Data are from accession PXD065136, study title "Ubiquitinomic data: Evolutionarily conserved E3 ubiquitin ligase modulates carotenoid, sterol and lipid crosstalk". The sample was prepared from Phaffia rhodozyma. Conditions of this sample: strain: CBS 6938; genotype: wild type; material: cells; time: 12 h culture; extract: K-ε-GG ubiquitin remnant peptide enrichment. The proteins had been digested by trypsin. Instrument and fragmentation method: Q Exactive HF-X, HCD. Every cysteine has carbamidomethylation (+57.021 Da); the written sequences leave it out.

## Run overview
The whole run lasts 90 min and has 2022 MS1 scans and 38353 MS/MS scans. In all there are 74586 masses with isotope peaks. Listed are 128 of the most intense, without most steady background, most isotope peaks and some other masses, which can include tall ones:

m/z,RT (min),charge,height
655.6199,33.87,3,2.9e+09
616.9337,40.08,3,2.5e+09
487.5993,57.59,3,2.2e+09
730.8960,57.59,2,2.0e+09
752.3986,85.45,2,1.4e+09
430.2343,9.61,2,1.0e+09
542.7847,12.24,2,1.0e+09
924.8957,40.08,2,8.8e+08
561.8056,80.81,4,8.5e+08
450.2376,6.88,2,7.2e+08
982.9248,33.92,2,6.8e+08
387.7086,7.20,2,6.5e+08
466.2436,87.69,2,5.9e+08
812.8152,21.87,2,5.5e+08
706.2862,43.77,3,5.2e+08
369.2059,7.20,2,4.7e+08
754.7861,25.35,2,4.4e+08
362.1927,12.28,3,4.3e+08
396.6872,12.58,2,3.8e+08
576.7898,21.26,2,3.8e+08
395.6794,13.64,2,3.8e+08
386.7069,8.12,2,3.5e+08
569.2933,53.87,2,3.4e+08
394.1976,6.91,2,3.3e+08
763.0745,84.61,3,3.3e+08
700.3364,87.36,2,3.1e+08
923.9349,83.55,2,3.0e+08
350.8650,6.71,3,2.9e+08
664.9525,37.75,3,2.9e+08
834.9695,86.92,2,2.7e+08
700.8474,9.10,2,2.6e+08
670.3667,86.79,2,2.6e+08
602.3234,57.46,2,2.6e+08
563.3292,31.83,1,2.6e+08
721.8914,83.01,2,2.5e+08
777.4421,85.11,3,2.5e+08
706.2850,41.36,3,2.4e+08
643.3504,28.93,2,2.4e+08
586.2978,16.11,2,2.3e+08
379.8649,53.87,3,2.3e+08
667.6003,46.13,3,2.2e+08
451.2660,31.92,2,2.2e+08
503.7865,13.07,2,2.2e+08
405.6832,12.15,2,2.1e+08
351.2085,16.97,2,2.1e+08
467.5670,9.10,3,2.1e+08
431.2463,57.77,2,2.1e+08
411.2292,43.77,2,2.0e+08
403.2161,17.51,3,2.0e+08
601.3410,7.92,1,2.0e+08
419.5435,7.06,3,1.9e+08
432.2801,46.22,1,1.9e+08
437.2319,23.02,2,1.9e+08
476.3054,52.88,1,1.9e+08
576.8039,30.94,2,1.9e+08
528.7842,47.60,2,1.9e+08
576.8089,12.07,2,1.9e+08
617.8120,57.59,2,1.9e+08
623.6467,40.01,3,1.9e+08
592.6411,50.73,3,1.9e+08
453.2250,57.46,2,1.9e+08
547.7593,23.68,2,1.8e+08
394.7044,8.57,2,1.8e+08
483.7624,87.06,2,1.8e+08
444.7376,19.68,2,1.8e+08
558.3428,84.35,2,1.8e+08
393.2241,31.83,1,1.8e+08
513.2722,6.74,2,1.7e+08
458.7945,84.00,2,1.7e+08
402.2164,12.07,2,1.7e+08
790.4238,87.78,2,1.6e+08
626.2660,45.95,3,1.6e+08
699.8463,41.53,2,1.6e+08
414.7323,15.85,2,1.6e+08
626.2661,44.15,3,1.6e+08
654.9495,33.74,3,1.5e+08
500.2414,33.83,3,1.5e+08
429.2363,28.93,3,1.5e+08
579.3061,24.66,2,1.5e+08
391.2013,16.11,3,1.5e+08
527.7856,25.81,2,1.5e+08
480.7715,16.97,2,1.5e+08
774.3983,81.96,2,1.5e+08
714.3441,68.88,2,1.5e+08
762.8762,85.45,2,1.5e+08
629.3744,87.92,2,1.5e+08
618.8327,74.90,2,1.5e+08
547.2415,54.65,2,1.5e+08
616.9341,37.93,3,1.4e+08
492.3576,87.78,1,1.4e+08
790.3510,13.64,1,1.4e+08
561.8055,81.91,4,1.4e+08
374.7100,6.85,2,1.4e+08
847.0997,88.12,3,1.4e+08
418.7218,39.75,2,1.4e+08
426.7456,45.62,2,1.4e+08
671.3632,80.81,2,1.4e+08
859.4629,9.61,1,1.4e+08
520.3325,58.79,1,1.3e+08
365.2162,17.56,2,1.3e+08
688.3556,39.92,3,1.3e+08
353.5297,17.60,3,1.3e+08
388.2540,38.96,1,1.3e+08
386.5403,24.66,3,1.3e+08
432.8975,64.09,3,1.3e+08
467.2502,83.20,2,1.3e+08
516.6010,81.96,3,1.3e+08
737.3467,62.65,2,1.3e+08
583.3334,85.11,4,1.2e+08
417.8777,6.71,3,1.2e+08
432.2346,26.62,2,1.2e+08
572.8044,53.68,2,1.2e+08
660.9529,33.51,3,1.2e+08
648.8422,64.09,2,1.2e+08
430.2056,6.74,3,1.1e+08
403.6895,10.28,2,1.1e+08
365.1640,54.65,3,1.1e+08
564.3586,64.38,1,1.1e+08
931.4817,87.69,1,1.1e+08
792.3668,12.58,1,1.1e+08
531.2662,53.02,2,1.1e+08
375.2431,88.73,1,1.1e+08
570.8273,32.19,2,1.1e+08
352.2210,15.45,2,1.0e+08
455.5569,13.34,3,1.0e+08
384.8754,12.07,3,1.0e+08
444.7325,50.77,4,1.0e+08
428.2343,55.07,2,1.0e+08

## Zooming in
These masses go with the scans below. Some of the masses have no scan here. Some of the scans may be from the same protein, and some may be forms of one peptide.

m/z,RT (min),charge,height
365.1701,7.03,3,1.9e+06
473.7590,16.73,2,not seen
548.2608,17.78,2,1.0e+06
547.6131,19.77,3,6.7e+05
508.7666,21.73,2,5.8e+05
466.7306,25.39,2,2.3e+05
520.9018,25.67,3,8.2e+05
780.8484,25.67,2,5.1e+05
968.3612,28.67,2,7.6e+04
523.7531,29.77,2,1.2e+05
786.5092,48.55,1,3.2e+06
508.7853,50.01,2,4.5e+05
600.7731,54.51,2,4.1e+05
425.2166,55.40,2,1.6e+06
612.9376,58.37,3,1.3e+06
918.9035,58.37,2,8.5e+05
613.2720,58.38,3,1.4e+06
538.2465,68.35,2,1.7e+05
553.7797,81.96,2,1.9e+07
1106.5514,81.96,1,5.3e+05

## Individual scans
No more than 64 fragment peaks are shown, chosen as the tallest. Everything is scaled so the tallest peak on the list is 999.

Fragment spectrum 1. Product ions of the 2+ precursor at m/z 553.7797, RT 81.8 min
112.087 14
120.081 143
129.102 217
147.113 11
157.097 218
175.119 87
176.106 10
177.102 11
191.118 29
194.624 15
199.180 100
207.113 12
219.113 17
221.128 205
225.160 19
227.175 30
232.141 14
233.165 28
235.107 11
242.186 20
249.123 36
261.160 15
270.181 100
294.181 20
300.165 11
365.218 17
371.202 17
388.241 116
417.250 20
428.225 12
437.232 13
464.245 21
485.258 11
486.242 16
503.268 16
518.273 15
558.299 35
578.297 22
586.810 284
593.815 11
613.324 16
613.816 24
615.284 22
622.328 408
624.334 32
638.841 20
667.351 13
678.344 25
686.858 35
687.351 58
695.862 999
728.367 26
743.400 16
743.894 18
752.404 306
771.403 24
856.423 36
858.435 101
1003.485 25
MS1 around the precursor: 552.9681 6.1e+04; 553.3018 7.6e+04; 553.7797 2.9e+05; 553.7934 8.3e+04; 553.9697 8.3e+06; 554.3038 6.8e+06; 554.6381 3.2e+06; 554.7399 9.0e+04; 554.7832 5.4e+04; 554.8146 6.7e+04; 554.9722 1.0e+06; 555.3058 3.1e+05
Match: TFSFSTAAFK
ID confidence: 90%
Lower-ranked matches: none in contention
Source protein: Mitochondrial/chloroplast ribosomal protein L22 (A0A0F7SRR0, Phaffia rhodozyma)
Identified fragments: 129.102 = y1-H2O | 221.128 = a2 | 120.081 = Imm-F | 858.435 = y8 | 249.123 = b2 | 624.334 = y6 | 771.403 = y7 | 294.181 = y2 | 365.218 = y3 | 147.113 = y1

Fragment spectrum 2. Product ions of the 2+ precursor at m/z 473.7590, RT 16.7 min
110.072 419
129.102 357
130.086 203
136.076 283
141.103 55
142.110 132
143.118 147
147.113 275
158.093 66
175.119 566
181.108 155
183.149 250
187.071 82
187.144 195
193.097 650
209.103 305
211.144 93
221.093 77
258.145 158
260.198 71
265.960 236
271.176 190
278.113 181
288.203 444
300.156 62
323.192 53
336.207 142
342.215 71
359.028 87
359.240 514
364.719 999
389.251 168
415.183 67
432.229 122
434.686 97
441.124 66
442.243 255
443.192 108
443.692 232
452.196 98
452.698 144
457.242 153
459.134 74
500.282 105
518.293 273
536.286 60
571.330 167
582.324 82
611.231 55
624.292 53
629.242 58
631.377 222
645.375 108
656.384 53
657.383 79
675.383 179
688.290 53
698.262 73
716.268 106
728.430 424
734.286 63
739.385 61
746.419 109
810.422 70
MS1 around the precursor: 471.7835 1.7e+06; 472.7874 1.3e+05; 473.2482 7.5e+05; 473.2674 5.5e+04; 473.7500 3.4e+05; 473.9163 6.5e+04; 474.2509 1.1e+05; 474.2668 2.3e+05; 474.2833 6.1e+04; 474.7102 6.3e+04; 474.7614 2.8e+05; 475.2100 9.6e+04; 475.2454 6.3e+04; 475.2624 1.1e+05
Match: unknown

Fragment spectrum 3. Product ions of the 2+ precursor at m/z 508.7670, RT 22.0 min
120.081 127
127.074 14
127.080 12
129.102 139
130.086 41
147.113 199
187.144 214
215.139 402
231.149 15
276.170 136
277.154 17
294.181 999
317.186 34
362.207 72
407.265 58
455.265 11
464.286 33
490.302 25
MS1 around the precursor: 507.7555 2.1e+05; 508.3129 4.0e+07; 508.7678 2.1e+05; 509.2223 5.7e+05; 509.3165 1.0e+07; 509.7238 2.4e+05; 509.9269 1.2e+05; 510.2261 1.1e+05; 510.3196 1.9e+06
Match: no confident match

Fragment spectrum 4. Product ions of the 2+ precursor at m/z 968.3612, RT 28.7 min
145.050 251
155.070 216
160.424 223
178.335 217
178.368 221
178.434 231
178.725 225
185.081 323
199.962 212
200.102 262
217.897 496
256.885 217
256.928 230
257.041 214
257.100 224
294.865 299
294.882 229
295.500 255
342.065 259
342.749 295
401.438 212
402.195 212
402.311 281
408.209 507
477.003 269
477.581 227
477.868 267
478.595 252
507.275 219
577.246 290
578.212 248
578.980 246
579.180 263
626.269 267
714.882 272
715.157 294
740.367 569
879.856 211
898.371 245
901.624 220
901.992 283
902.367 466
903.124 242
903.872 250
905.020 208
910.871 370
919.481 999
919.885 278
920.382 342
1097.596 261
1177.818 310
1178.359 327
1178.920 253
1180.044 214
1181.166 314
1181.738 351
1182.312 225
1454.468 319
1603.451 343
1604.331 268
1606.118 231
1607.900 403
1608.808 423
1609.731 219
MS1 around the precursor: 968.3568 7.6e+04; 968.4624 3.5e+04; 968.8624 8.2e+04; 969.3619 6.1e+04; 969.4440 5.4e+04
Match: not identified

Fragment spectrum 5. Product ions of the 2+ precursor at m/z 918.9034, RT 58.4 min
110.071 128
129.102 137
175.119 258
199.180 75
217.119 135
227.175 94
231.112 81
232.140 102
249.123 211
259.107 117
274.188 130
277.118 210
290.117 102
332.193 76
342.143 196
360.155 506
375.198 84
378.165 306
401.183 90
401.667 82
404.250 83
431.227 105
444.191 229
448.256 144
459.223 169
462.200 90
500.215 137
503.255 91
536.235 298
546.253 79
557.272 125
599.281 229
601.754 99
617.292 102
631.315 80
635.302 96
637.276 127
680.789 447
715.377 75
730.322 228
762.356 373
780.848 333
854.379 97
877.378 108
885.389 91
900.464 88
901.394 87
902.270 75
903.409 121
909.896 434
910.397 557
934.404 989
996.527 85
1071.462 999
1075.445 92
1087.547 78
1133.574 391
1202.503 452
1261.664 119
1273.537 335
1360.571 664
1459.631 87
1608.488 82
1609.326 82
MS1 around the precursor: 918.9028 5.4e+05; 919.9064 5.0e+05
Match: EFTVSAMHGDMQQAER
ID confidence: 99%
Lower-ranked matches: none in contention
Source protein: ATP-dependent RNA helicase eIF4A (A0A0F7SUW9, Phaffia rhodozyma)
Identified fragments: 1071.462 = y9 | 934.404 = y8 | 1360.571 = y12 | 910.397 = prec-NH3++ | 360.155 = b3-H2O | 1202.503 = y10 | 680.789 = y12++ | 909.896 = prec-H2O++ | 762.356 = y6 | 1273.537 = y11 | 780.848 = y14++ | 378.165 = b3 | 536.235 = y9++ | 175.119 = y1 | 730.322 = y13++ | 249.123 = a2 | 277.118 = b2 | 459.223 = b4-H2O | 110.071 = Imm-H | 637.276 = y11++ | 903.409 = b8 | 259.107 = b2-H2O | 877.378 = y7 | 617.292 = b6-H2O | 290.117 = SAM internal | 601.754 = y10++ | 854.379 = y15++ | 635.302 = b6 | 1075.445 = b10 | 503.255 = y4 | 885.389 = b8-H2O | 1459.631 = y13 | 375.198 = y3 | 631.315 = y5 | 546.253 = b5-H2O

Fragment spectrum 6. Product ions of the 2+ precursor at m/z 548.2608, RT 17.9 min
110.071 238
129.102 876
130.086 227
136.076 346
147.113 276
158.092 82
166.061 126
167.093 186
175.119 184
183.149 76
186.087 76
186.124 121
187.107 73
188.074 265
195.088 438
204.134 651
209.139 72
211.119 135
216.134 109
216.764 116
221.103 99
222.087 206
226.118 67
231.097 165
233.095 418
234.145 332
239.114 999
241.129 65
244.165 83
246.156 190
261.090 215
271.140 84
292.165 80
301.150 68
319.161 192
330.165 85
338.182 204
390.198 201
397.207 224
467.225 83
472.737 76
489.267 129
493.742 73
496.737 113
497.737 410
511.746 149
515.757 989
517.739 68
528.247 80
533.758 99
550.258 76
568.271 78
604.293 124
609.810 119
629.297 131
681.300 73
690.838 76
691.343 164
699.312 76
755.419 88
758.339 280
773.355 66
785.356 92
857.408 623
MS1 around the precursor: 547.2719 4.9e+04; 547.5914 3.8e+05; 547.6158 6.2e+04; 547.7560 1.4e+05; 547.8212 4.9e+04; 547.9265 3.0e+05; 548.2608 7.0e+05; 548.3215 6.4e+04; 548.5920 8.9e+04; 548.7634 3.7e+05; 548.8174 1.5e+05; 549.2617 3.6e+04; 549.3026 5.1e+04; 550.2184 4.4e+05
Match: THVETMYSK
ID confidence: 99%
Lower-ranked matches: none in contention
Source protein: DUF2470 domain-containing protein (A0A0F7SNI6, Phaffia rhodozyma)
Identified fragments: 239.114 = b2 | 129.102 = y1-H2O | 857.408 = y7 | 497.737 = y8++ | 136.076 = Imm-Y | 234.145 = y2 | 758.339 = y6 | 147.113 = y1 | 110.071 = Imm-H | 130.086 = y1-NH3 | 397.207 = y3 | 338.182 = b3 | 211.119 = a2 | 629.297 = y5 | 216.134 = y2-H2O | 221.103 = b2-H2O | 330.165 = VET internal | 467.225 = b4 | 528.247 = y4 | 568.271 = b5 | 550.258 = b5-H2O | 699.312 = b6 | 681.300 = b6-H2O

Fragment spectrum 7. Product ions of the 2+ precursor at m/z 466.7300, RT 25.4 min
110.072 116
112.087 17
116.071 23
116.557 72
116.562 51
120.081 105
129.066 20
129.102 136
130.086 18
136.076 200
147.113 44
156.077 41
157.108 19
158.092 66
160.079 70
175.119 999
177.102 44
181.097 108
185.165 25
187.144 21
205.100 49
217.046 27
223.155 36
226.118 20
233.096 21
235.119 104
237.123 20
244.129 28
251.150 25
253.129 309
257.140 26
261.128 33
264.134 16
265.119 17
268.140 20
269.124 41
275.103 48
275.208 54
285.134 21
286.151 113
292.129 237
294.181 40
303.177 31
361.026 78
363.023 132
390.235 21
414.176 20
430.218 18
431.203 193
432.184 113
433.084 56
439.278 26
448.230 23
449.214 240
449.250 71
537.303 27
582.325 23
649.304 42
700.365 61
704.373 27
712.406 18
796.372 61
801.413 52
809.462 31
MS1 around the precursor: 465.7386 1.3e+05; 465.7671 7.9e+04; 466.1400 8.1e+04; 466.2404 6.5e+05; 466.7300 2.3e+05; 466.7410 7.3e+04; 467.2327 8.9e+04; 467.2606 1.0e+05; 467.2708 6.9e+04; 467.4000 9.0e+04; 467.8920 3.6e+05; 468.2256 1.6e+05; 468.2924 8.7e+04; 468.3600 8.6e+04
Match: MTYFDKK
ID confidence: 90%
Lower-ranked matches: none in contention
Source protein: Calcium-binding protein NCS-1 (A0A0F7SGL1, Phaffia rhodozyma)
Identified fragments: 136.076 = Imm-Y | 129.102 = y1-H2O | 120.081 = Imm-F | 700.365 = y5 | 275.208 = y2 | 801.413 = y6 | 205.100 = a2 | 147.113 = y1 | 537.303 = y4 | 390.235 = y3 | 233.096 = b2 | 130.086 = y1-NH3

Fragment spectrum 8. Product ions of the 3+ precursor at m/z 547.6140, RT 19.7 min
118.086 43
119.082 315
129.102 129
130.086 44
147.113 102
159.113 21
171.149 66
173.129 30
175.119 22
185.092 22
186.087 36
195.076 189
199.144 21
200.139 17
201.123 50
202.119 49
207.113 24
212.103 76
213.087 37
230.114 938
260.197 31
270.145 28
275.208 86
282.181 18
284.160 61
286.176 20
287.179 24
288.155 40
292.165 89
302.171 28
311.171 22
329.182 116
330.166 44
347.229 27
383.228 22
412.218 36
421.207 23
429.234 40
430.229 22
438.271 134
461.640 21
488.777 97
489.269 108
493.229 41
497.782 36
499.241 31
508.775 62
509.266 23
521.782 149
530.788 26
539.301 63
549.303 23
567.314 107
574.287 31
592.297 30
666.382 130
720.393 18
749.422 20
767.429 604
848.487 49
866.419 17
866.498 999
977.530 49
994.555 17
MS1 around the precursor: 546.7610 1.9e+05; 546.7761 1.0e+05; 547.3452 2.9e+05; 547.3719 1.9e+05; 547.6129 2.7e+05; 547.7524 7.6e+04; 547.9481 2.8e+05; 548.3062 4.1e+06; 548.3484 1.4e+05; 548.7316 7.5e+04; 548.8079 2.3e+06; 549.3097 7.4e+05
Match: unknown
Some peaks fit a peptide that may have been co-isolated: TQVTVEYKK (2+), giving 147.113 = y1 | 230.114 = b2 | 275.208 = y2 | 329.182 = b3 | 430.229 = b4 | 438.271 = y3 | 567.314 = y4 | 666.382 = y5 | 767.429 = y6 | 866.498 = y7 | 994.555 = y8

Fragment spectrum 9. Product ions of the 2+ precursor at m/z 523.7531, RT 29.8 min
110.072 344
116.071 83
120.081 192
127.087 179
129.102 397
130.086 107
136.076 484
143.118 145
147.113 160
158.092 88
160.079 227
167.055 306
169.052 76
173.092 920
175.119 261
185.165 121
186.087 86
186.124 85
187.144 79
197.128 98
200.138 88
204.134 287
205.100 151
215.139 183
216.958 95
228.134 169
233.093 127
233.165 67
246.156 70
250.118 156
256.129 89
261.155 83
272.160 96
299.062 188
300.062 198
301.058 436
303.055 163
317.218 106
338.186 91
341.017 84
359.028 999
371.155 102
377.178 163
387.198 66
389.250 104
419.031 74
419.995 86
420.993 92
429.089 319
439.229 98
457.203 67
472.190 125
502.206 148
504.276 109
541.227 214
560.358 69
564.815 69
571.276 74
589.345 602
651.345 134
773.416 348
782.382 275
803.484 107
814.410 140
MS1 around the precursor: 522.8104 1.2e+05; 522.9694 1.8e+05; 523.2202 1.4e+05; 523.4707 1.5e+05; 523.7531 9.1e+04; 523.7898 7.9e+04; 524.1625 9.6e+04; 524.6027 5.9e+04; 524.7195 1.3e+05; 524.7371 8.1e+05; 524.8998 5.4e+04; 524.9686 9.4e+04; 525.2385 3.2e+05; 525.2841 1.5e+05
Against scan 7, the neutral mass is about 114.05 Da heavier. Shared peaks include that scan's b2 and y1. Moved by the same mass: scan 7's y2 to 389.250, y3 to 504.276, y4 to 651.345, y5 to 814.410.
Match: MTYFDK[GG]K
ID confidence: 90%
Lower-ranked matches: none in contention
Source protein: Calcium-binding protein NCS-1 (A0A0F7SGL1, Phaffia rhodozyma)
Identified fragments: 136.076 = Imm-Y | 129.102 = y1-H2O | 120.081 = Imm-F | 147.113 = y1 | 205.100 = a2 | 814.410 = y5 | 651.345 = y4 | 233.093 = b2 | 504.276 = y3 | 130.086 = y1-NH3 | 389.250 = y2

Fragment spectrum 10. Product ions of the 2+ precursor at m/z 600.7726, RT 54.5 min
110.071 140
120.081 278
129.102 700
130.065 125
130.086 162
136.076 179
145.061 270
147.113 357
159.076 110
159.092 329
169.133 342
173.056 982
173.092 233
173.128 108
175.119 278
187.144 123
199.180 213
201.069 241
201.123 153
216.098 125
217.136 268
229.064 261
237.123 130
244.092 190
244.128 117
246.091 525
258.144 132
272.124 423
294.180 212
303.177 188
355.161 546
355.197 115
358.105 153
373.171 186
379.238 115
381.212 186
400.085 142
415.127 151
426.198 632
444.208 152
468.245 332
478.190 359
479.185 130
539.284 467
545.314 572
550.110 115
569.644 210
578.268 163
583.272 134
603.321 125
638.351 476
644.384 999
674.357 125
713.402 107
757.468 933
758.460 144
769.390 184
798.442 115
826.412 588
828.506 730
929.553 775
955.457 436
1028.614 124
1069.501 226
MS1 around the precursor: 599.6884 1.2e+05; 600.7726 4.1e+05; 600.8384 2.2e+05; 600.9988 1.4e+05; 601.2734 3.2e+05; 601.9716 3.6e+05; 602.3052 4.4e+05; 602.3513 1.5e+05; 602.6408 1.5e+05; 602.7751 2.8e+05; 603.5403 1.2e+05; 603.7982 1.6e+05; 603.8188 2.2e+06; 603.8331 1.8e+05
Match: MNEGMVASSFK
ID confidence: 99%
Lower-ranked matches: none in contention
Source protein: H/ACA ribonucleoprotein complex subunit (A0A0F7SGW1, Phaffia rhodozyma)
Identified fragments: 129.102 = y1-H2O | 826.412 = y8 | 246.091 = b2 | 638.351 = y6 | 539.284 = y5 | 955.457 = y9 | 147.113 = y1 | 468.245 = y4 | 120.081 = Imm-F | 229.064 = b2-NH3 | 1069.501 = y10 | 294.180 = y2 | 381.212 = y3 | 769.390 = y7 | 130.086 = y1-NH3 | 358.105 = b3-NH3 | 415.127 = b4-NH3 | 258.144 = VAS internal

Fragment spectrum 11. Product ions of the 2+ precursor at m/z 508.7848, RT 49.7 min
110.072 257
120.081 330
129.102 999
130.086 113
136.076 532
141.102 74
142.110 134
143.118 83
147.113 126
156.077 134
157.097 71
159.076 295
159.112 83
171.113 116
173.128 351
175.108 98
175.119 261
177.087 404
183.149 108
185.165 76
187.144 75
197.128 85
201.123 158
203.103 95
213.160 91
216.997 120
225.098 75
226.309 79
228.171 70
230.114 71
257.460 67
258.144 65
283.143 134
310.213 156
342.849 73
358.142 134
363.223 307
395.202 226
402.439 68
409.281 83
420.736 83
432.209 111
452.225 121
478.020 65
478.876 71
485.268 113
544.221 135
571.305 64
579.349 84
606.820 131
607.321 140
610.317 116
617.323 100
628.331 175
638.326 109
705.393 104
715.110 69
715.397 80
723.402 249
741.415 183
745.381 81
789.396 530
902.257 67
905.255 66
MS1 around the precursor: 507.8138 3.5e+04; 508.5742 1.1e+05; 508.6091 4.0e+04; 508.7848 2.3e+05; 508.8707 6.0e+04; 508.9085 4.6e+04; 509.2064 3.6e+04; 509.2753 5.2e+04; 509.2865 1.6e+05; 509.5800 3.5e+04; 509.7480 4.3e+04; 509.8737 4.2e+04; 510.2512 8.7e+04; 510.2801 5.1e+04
Match: no reliable match

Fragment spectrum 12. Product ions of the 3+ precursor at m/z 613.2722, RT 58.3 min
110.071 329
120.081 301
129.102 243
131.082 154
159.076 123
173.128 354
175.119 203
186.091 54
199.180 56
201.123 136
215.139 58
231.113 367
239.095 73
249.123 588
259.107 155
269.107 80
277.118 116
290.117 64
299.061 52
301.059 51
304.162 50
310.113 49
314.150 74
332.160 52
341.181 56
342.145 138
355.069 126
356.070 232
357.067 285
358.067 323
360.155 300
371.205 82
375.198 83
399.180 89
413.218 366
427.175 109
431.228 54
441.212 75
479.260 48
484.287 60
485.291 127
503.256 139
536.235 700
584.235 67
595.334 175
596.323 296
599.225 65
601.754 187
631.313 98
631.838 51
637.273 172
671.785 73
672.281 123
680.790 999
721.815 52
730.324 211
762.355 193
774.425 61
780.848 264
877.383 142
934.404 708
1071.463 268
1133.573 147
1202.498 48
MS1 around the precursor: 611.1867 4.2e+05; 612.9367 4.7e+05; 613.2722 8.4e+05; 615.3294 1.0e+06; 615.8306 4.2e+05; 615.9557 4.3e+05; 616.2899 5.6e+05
Match: EFTVSAMHGDMQQAER via the M+1 peak
ID confidence: 99%
Lower-ranked matches: none in contention
Source protein: ATP-dependent RNA helicase eIF4A (A0A0F7SUW9, Phaffia rhodozyma)
Identified fragments: 680.790 = y12++ | 934.404 = y8 | 536.235 = y9++ | 249.123 = a2 | 173.128 = TV-CO internal | 110.071 = Imm-H | 120.081 = Imm-F | 360.155 = b3-H2O | 1071.463 = y9 | 780.848 = y14++ | 730.324 = y13++ | 175.119 = y1 | 762.355 = y6 | 601.754 = y10++ | 637.273 = y11++ | 259.107 = b2-H2O | 131.082 = SA-CO internal | 877.383 = y7 | 503.256 = y4 | 201.123 = TV internal | 672.281 = y12-NH3++ | 159.076 = SA internal | 277.118 = b2 | 427.175 = SAMH internal | 631.313 = y5 | 375.198 = y3 | 269.107 = MH internal | 671.785 = y12-H2O++ | 290.117 = SAM internal | 721.815 = y13-NH3++ | 304.162 = y2 | 310.113 = HGD internal | 1202.498 = y10

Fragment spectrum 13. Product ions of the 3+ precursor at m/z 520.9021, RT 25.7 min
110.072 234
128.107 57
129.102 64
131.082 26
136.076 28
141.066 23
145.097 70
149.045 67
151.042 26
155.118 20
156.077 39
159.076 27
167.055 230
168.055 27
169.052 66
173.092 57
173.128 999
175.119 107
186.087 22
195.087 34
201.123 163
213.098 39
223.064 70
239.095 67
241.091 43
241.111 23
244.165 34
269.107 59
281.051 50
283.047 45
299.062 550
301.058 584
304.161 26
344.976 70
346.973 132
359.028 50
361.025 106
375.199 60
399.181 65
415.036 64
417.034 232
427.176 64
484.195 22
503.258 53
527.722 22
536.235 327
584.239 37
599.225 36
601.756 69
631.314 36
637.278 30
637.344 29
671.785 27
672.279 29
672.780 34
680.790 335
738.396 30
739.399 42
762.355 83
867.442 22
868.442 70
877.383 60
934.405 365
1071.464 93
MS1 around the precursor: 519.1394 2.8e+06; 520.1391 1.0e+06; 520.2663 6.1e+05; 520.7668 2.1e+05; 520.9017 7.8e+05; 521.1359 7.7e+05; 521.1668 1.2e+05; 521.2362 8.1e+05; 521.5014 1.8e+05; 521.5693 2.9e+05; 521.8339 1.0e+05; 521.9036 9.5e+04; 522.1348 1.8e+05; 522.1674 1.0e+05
Compared with scan 5, this peptide measures about 276.11 Da lighter. Recurring here: that scan's y6, y7, y8, y9, y9++, y10++, y11++ and y12++.
Match: TVSAMHGDMQQAER
ID confidence: 99%
Lower-ranked matches: none in contention
Source protein: ATP-dependent RNA helicase eIF4A (A0A0F7SUW9, Phaffia rhodozyma)
Identified fragments: 173.128 = a2 | 934.405 = y8 | 680.790 = y12++ | 536.235 = y9++ | 110.072 = Imm-H | 201.123 = b2 | 175.119 = y1 | 1071.464 = y9 | 762.355 = y6 | 601.756 = y10++ | 427.176 = SAMH internal | 877.383 = y7 | 375.199 = y3 | 269.107 = MH internal | 503.258 = y4 | 631.314 = y5 | 195.087 = HG internal | 672.780 = y12-NH3++ isotope | 637.278 = y11++ | 672.279 = y12-NH3++ | 159.076 = SA internal | 671.785 = y12-H2O++ | 304.161 = y2 | 131.082 = SA-CO internal | 241.111 = MH-CO internal | 141.066 = SA-H2O internal | 527.722 = y9-NH3++

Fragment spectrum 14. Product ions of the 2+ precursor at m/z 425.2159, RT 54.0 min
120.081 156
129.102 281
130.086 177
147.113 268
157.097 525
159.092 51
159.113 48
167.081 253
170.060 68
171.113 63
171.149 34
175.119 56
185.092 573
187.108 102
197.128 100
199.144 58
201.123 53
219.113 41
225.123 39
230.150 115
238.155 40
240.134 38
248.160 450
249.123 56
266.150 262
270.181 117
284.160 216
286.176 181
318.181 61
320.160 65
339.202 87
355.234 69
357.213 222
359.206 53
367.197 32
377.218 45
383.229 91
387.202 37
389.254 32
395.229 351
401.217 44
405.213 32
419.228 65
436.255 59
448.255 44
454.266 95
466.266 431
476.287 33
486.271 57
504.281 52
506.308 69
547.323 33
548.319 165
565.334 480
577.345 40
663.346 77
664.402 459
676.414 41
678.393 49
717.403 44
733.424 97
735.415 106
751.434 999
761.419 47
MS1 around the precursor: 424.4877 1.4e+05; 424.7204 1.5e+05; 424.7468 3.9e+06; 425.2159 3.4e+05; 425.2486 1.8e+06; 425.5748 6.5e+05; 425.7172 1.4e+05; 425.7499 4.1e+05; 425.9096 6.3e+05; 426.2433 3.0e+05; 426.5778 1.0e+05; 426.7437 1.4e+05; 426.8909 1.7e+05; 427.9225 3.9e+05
Match: no reliable match

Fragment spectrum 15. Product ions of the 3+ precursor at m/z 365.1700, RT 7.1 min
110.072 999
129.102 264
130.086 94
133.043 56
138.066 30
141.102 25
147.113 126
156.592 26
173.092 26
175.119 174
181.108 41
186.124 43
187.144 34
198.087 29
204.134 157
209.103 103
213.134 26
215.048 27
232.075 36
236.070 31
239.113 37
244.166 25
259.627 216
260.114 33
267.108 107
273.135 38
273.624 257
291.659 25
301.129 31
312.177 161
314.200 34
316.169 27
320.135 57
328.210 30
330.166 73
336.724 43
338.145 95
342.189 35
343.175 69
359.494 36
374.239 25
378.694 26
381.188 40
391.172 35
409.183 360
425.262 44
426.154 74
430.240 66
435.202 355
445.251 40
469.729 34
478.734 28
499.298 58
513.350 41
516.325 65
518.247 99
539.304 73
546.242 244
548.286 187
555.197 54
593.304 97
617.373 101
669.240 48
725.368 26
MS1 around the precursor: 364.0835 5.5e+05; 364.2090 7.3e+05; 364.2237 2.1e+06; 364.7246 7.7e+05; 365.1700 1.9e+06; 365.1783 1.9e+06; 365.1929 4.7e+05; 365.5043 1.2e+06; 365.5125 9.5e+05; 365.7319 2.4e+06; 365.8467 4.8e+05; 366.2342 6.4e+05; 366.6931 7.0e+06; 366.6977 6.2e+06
Match: HACGENIHR
ID confidence: 99%
Lower-ranked matches: none in contention
Source protein: Metal-dependent hydrolase, composite domain (A0A0F7SNP5, Phaffia rhodozyma)
Identified fragments: 110.072 = Imm-H | 175.119 = y1 | 312.177 = y2 | 209.103 = b2 | 426.154 = b4 | 539.304 = y4 | 133.043 = Imm-C(cam) | 555.197 = b5 | 669.240 = b6 | 425.262 = y3 | 181.108 = a2 | 359.494 = prec-NH3+++ | 725.368 = y6 | 156.592 = y2++ | 213.134 = y3++

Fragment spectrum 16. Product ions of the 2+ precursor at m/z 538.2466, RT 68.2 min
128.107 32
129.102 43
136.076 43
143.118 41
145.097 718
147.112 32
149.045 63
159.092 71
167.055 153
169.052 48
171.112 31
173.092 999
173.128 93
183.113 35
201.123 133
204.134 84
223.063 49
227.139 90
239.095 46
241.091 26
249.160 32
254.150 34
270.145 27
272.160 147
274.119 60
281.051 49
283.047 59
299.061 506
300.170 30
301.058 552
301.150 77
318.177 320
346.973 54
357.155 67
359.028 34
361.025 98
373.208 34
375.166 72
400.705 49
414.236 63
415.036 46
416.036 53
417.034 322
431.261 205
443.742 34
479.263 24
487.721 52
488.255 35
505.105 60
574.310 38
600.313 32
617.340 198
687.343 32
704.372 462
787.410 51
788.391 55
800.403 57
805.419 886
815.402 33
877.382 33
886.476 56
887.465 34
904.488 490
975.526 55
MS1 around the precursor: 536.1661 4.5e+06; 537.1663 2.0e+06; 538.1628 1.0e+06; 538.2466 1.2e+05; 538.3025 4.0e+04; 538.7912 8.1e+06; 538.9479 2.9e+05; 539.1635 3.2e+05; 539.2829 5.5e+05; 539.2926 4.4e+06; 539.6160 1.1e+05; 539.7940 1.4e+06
Match: TPDADGWWK
ID confidence: 90%
Lower-ranked matches: none in contention
Source protein: Metal-dependent hydrolase, composite domain (A0A0F7SNP5, Phaffia rhodozyma)
Identified fragments: 159.092 = Imm-W | 487.721 = y8++ | 129.102 = y1-H2O | 877.382 = y7 | 147.112 = y1 | 171.112 = a2

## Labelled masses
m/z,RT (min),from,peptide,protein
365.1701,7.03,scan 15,HACGENIHR,"Metal-dependent hydrolase, composite domain (A0A0F7SNP5)"
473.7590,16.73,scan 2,unknown,-
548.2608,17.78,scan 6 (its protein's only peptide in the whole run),THVETMYSK,DUF2470 domain-containing protein (A0A0F7SNI6) (rests on one peptide)
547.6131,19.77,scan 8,unknown,-
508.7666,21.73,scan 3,unknown,-
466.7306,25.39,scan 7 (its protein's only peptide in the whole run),MTYFDKK,Calcium-binding protein NCS-1 (A0A0F7SGL1) (rests on one peptide)
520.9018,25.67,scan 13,TVSAMHGDMQQAER,ATP-dependent RNA helicase eIF4A (A0A0F7SUW9)
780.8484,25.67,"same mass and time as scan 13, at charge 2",TVSAMHGDMQQAER,ATP-dependent RNA helicase eIF4A (A0A0F7SUW9)
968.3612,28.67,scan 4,unknown,-
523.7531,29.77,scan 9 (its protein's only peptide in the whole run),MTYFDK[GG]K,Calcium-binding protein NCS-1 (A0A0F7SGL1) (rests on one peptide)
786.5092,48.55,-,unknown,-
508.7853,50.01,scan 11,unknown,-
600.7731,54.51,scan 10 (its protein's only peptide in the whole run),MNEGMVASSFK,H/ACA ribonucleoprotein complex subunit (A0A0F7SGW1) (rests on one peptide)
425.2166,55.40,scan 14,unknown,-
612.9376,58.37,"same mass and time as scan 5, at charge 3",EFTVSAMHGDMQQAER,ATP-dependent RNA helicase eIF4A (A0A0F7SUW9)
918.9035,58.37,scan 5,EFTVSAMHGDMQQAER,ATP-dependent RNA helicase eIF4A (A0A0F7SUW9)
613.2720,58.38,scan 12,EFTVSAMHGDMQQAER via the M+1 peak,ATP-dependent RNA helicase eIF4A (A0A0F7SUW9)
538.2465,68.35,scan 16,TPDADGWWK,"Metal-dependent hydrolase, composite domain (A0A0F7SNP5)"
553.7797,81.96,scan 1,TFSFSTAAFK,Mitochondrial/chloroplast ribosomal protein L22 (A0A0F7SRR0)
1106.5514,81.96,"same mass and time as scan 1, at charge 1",TFSFSTAAFK,Mitochondrial/chloroplast ribosomal protein L22 (A0A0F7SRR0)

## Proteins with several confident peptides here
- Scans 5, 12 and 13: 2 peptides of ATP-dependent RNA helicase eIF4A (A0A0F7SUW9, Phaffia rhodozyma). These scans cover residues 285-300 of its 395 residues.
- Scans 15 and 16: 2 peptides of Metal-dependent hydrolase, composite domain (A0A0F7SNP5, Phaffia rhodozyma). These scans cover residues 240-248 and 718-726 of its 905 residues.